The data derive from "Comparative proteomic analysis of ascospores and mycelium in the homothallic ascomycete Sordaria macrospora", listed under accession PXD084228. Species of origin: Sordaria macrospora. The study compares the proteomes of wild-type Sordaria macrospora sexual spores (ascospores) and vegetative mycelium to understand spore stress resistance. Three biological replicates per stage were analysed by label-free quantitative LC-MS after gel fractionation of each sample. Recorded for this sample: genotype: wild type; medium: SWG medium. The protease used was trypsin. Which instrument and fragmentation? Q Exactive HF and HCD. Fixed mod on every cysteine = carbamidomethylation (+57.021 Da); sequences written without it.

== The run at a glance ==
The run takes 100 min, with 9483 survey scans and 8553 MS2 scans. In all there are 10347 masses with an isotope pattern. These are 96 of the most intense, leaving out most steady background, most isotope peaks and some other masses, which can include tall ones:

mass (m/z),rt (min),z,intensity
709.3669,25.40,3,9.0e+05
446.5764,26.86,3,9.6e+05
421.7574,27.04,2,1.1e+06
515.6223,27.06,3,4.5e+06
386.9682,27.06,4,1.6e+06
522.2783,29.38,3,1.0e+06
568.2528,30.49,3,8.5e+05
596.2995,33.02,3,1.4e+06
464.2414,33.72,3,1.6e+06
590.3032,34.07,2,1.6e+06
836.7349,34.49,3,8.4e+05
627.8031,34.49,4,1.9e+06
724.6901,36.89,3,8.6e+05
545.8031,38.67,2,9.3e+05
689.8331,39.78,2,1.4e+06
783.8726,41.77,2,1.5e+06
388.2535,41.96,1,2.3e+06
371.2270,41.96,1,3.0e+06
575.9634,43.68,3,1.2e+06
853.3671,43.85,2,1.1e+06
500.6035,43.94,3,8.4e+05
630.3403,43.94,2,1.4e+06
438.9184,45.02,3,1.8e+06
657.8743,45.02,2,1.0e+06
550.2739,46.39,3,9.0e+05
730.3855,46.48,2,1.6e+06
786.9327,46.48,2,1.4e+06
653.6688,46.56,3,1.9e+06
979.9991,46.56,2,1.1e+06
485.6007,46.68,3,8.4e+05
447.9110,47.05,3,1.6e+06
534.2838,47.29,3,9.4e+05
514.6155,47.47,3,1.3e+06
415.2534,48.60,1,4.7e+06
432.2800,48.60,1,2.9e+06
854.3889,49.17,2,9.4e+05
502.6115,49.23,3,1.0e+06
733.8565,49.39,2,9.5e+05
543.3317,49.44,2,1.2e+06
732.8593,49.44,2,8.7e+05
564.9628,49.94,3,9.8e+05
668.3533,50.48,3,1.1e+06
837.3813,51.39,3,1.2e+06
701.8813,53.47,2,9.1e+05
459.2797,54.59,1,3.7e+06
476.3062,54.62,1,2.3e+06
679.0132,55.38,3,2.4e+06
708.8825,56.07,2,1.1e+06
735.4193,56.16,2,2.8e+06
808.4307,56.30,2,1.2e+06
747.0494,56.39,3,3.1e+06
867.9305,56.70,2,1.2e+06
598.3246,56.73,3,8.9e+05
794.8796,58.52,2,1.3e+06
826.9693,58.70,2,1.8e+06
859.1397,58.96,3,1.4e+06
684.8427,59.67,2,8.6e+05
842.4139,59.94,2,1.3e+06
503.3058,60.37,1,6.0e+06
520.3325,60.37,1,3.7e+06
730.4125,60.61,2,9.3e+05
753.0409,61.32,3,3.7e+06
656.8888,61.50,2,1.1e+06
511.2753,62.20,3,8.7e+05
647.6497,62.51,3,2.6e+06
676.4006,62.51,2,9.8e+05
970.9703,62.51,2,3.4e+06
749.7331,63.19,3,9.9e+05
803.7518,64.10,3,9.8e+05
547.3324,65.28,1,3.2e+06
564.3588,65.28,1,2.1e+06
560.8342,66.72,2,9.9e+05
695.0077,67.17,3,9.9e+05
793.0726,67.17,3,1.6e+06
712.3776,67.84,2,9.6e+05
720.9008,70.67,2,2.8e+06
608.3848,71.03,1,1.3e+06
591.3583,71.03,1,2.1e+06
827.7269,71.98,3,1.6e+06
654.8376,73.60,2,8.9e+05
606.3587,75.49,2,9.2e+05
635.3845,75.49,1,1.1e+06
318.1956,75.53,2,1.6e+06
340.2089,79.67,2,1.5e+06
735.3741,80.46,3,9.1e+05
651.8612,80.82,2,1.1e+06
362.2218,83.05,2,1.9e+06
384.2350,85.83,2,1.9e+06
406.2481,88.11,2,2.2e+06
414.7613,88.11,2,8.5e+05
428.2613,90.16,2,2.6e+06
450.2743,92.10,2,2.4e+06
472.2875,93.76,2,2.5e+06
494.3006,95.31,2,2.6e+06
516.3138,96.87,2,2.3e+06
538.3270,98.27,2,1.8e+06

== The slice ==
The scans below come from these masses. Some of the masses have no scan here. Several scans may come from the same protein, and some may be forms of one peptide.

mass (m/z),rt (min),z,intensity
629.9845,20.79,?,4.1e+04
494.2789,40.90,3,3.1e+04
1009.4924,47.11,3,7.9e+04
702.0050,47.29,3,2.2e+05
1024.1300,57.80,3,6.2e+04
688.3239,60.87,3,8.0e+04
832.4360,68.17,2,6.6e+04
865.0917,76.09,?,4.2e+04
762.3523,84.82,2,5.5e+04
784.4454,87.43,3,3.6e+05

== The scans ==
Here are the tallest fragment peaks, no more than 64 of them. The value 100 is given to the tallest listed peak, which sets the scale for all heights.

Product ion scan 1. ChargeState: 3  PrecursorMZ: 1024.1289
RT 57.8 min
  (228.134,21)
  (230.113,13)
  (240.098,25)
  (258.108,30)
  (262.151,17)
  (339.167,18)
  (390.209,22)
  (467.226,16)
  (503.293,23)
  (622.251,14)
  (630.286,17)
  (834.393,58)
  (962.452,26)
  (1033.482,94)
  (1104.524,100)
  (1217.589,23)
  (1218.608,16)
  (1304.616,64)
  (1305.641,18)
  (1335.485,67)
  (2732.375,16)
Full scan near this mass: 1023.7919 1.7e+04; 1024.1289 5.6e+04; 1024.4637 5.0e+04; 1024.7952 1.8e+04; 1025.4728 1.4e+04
Call: EQVQYEEDDAESTQLSLAAQTDDIQSR with an M+1 precursor
How sure: 85%
Not ruled out: EQVQYEEDDAESTQ[+0.9840]LSLAAQTDDIQSR, 5%
The extra dalton could be deamidation or an isotope peak.
From: Eukaryotic translation initiation factor 3 subunit L (SMACR_00095, A0A8S8ZTP2)
Assigned peaks, taking the likeliest candidate:
* 228.134 = int QV
* 230.113 = a2
* 240.098 = b2-H2O
* 258.108 = b2
* 262.151 = y2
* 339.167 = b3-H2O
* 390.209 = y3
* 467.226 = b4-H2O
* 503.293 = y4
* 630.286 = b5-H2O
* 834.393 = y7
* 962.452 = y8
* 1033.482 = y9
* 1104.524 = y10

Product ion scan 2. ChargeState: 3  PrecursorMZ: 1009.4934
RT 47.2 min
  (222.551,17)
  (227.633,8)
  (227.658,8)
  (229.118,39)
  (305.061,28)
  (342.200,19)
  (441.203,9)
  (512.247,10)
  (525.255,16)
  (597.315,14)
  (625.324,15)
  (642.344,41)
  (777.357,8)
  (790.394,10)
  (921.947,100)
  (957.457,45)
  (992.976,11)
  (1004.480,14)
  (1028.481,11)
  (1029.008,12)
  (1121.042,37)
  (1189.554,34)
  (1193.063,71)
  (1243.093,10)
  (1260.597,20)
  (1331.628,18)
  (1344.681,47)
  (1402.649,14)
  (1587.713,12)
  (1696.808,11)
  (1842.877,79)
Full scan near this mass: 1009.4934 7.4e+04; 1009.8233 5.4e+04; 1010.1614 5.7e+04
Call: DLLSNVGSGGAAAAPSAGGAAAAGGAAAEEKAEEK
How sure: 90%
Not ruled out: none
From: Large ribosomal subunit protein P1 (SMACR_05520, A0A8S8ZTY9)
Assigned peaks:
* 229.118 = b2
* 342.200 = b3
* 525.255 = b5-H2O
* 625.324 = b6-NH3
* 642.344 = b6
* 921.947 = y21²⁺
* 957.457 = y22²⁺
* 992.976 = y23²⁺
* 1004.480 = y9
* 1028.481 = y24²⁺
* 1121.042 = y27²⁺
* 1189.554 = y12
* 1193.063 = y29²⁺
* 1260.597 = y13
* 1331.628 = y14
* 1402.649 = y15
* 1842.877 = y21

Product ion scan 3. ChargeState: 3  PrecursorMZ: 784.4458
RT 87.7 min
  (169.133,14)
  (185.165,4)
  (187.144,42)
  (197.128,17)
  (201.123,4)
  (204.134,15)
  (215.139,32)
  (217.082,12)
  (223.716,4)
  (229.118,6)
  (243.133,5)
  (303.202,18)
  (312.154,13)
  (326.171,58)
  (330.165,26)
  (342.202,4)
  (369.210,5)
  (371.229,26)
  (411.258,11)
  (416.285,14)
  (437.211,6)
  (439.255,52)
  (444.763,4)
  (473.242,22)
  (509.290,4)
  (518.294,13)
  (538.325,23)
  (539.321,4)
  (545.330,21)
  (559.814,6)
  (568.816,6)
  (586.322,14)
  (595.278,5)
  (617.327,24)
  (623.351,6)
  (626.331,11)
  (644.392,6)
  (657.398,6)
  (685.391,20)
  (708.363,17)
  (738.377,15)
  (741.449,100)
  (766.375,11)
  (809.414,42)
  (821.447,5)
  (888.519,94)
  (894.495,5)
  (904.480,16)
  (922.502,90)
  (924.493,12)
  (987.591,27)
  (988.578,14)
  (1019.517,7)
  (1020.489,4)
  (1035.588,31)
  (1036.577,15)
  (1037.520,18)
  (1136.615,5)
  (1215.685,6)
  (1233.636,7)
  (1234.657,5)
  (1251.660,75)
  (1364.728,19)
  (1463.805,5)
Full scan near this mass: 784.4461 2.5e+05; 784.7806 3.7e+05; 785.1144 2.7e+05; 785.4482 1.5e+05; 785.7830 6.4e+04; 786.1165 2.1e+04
Call: TLTAVHDAILTDLVFPVEIVGK
How sure: 99%
Not ruled out: none
From: 40S ribosomal protein S7 (SMACR_06672, A0A8S8ZP33)
Assigned peaks:
* 187.144 = a2
* 197.128 = b2-H2O
* 201.123 = int DL-CO
* 204.134 = y2
* 215.139 = b2
* 217.082 = int TD
* 229.118 = int DL
* 243.133 = int EI
* 303.202 = y3
* 312.154 = int LTD-H2O
* 326.171 = int PVE
* 330.165 = int LTD
* 342.202 = int VEI
* 369.210 = b4-H2O
* 371.229 = y7²⁺
* 416.285 = y4
* 437.211 = int HDAI
* 439.255 = int PVEI
* 444.763 = y8²⁺
* 473.242 = int FPVE
* 509.290 = b10-H2O²⁺
* 518.294 = b10²⁺
* 538.325 = int PVEIV
* 545.330 = y5
* 559.814 = b11-H2O²⁺
* 568.816 = b11²⁺
* 617.327 = b12-H2O²⁺
* 623.351 = b6
* 626.331 = b12²⁺
* 644.392 = y6
* 738.377 = b7
* 741.449 = y7
* 809.414 = b8
* 888.519 = y8
* 904.480 = b9-H2O
* 922.502 = b9
* 987.591 = y9
* 1035.588 = b10
* 1136.615 = b11
* 1215.685 = y11
* 1233.636 = b12-H2O
* 1251.660 = b12
* 1364.728 = b13
* 1463.805 = b14

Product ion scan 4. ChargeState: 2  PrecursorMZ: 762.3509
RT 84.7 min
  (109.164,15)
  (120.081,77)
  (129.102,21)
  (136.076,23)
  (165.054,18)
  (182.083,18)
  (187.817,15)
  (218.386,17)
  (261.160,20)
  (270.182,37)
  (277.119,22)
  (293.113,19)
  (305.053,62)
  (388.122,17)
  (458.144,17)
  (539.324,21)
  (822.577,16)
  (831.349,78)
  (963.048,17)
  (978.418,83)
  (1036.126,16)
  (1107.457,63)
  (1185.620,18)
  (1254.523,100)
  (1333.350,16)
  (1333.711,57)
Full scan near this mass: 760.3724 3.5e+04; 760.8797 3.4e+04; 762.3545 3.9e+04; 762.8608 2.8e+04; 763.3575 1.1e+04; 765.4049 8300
Call: GVIFEFPQTTAEY + a sodium ion in place of a proton (+21.982 Da) (site open)
How sure: 40%
Not ruled out: none
From: 40S ribosomal protein S7 (SMACR_06672, A0A8S8ZP33), if the peptide is right
Assigned peaks:
* 120.081 = Imm-F
* 129.102 = a2
* 136.076 = Imm-Y
* 182.083 = y1
* 261.160 = int IF
* 270.182 = b3
* 277.119 = int FE
* 831.349 = y7
* 978.418 = y8
* 1107.457 = y9
* 1254.523 = y10

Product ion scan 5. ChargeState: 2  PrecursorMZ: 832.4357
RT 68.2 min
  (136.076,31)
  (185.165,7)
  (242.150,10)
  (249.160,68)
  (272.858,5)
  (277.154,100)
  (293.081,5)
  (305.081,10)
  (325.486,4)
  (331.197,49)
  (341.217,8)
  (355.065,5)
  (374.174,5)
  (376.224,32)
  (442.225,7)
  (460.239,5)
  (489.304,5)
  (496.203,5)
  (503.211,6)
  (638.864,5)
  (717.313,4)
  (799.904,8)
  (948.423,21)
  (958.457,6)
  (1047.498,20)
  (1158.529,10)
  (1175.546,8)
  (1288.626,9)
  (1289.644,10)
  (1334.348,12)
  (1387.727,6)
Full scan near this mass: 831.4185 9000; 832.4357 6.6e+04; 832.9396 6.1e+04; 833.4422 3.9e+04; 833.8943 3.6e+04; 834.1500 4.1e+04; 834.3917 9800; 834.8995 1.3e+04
Call: YLVLQVDPEFEPSK
How sure: 99%
Not ruled out: none
From: MGS-like domain-containing protein (SMACR_05730, A0A8S8ZBR0)
Assigned peaks:
* 136.076 = Imm-Y
* 242.150 = int LQ
* 249.160 = a2
* 277.154 = b2
* 331.197 = y3
* 341.217 = int VLQ
* 376.224 = b3
* 442.225 = y4-H2O
* 460.239 = y4
* 489.304 = b4
* 503.211 = int PEFE
* 948.423 = y8
* 1047.498 = y9
* 1158.529 = y10-NH3
* 1175.546 = y10
* 1288.626 = y11
* 1387.727 = y12

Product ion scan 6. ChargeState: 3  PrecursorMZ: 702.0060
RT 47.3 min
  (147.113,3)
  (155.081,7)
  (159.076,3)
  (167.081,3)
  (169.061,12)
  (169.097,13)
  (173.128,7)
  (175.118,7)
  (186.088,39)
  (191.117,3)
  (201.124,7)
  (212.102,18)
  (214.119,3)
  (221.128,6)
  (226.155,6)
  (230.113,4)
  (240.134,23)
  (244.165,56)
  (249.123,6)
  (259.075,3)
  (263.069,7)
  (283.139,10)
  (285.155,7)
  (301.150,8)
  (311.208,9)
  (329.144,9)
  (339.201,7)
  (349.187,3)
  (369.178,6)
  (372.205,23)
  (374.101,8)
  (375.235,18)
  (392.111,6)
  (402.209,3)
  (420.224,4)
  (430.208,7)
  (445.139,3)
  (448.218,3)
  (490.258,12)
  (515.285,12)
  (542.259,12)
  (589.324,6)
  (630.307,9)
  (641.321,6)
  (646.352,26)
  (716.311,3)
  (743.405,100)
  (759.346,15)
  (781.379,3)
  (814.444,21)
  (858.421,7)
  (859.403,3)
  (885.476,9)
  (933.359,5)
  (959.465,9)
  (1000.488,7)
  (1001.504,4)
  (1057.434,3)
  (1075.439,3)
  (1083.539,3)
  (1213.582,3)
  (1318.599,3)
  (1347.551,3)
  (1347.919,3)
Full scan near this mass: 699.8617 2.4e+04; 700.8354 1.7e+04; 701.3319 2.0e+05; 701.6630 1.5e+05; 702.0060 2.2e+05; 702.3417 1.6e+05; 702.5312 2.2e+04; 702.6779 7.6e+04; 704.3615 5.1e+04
Call: GTAFAPAAVGSGSATVEDGVDPK
How sure: 85%
Not ruled out: none
From: Probable electron transfer flavoprotein subunit alpha (SMACR_01843, A0A8S9A3W1)
Assigned peaks:
* 147.113 = y1
* 159.076 = b2
* 212.102 = b3-H2O
* 226.155 = y2-H2O
* 230.113 = b3
* 240.134 = int APA
* 244.165 = y2
* 301.150 = int VGSG
* 339.201 = int PAAV
* 369.178 = int GVDP
* 420.224 = a5
* 430.208 = b5-H2O
* 448.218 = b5
* 515.285 = y5
* 630.307 = y6
* 759.346 = y7
* 858.421 = y8
* 959.465 = y9
* 1318.599 = y14

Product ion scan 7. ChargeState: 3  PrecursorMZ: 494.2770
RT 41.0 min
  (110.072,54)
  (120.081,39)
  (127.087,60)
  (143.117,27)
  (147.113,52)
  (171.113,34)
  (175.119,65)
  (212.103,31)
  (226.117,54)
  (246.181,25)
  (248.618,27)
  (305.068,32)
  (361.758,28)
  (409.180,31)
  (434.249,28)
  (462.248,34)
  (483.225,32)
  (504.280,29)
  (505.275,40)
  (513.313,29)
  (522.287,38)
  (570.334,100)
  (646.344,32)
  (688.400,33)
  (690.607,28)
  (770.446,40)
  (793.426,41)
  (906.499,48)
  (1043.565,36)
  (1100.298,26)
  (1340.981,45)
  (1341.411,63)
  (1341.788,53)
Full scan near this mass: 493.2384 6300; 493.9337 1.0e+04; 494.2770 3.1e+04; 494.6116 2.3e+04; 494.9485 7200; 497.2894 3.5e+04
Call: LGGPIHAFIAGSNVK
How sure: 99%
Not ruled out: none
From: Probable electron transfer flavoprotein subunit alpha (SMACR_01843, A0A8S9A3W1)
Assigned peaks:
* 110.072 = Imm-H
* 120.081 = Imm-F
* 143.117 = a2
* 147.113 = y1
* 171.113 = b2
* 212.103 = int GGP
* 246.181 = y2
* 504.280 = y5
* 522.287 = y10²⁺
* 688.400 = y7
* 793.426 = b8
* 906.499 = y9
* 1043.565 = y10

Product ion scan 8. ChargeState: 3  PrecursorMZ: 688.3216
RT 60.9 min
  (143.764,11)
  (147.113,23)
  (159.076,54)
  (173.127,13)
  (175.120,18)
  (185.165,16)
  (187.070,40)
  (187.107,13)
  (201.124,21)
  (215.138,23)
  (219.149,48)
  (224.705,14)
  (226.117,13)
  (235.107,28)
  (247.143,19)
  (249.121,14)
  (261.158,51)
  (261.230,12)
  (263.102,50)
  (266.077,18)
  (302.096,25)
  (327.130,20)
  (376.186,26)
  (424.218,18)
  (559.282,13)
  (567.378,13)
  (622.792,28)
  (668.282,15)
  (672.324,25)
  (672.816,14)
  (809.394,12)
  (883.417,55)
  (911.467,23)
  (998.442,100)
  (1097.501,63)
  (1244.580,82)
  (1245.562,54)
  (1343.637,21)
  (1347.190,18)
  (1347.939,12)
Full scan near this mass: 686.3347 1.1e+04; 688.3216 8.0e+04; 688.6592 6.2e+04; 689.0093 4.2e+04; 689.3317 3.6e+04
Call: GTGEDFLVFVDSKEDYNK
How sure: 99%
Not ruled out: none
From: Ribosome maturation protein SDO1/SBDS N-terminal domain-containing protein (SMACR_04847, A5AC82)
Assigned peaks:
* 147.113 = y1
* 159.076 = b2
* 187.070 = int GE
* 219.149 = int VF-CO
* 235.107 = int DF-CO
* 247.143 = int VF
* 261.158 = y2
* 263.102 = int DF
* 302.096 = int GED
* 327.130 = b4-H2O
* 376.186 = int DFL
* 424.218 = y3
* 622.792 = y10²⁺
* 668.282 = y5
* 672.324 = y11²⁺
* 883.417 = y7
* 998.442 = y8
* 1097.501 = y9
* 1244.580 = y10
* 1343.637 = y11

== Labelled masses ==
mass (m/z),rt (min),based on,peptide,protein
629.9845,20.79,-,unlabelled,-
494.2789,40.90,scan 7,LGGPIHAFIAGSNVK,Probable electron transfer flavoprotein subunit alpha (A0A8S9A3W1)
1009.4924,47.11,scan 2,DLLSNVGSGGAAAAPSAGGAAAAGGAAAEEKAEEK,Large ribosomal subunit protein P1 (A0A8S8ZTY9)
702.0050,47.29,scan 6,GTAFAPAAVGSGSATVEDGVDPK,Probable electron transfer flavoprotein subunit alpha (A0A8S9A3W1)
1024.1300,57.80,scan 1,EQVQYEEDDAESTQLSLAAQTDDIQSR with an M+1 precursor,Eukaryotic translation initiation factor 3 subunit L (A0A8S8ZTP2)
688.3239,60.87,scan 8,GTGEDFLVFVDSKEDYNK,Ribosome maturation protein SDO1/SBDS N-terminal domain-containing protein (A5AC82)
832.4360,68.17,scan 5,YLVLQVDPEFEPSK,MGS-like domain-containing protein (A0A8S8ZBR0)
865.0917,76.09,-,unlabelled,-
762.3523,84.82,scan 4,"GVIFEFPQTTAEY plus a sodium ion in place of a proton (+21.982 Da), site not determined (only a guess)","40S ribosomal protein S7 (A0A8S8ZP33), if the peptide is right"
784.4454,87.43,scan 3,TLTAVHDAILTDLVFPVEIVGK,40S ribosomal protein S7 (A0A8S8ZP33)

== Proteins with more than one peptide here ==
- Scans 6 and 7: 2 peptides of Probable electron transfer flavoprotein subunit alpha (SMACR_01843, A0A8S9A3W1). These scans cover residues 62-76 and 185-207 of its 349 residues.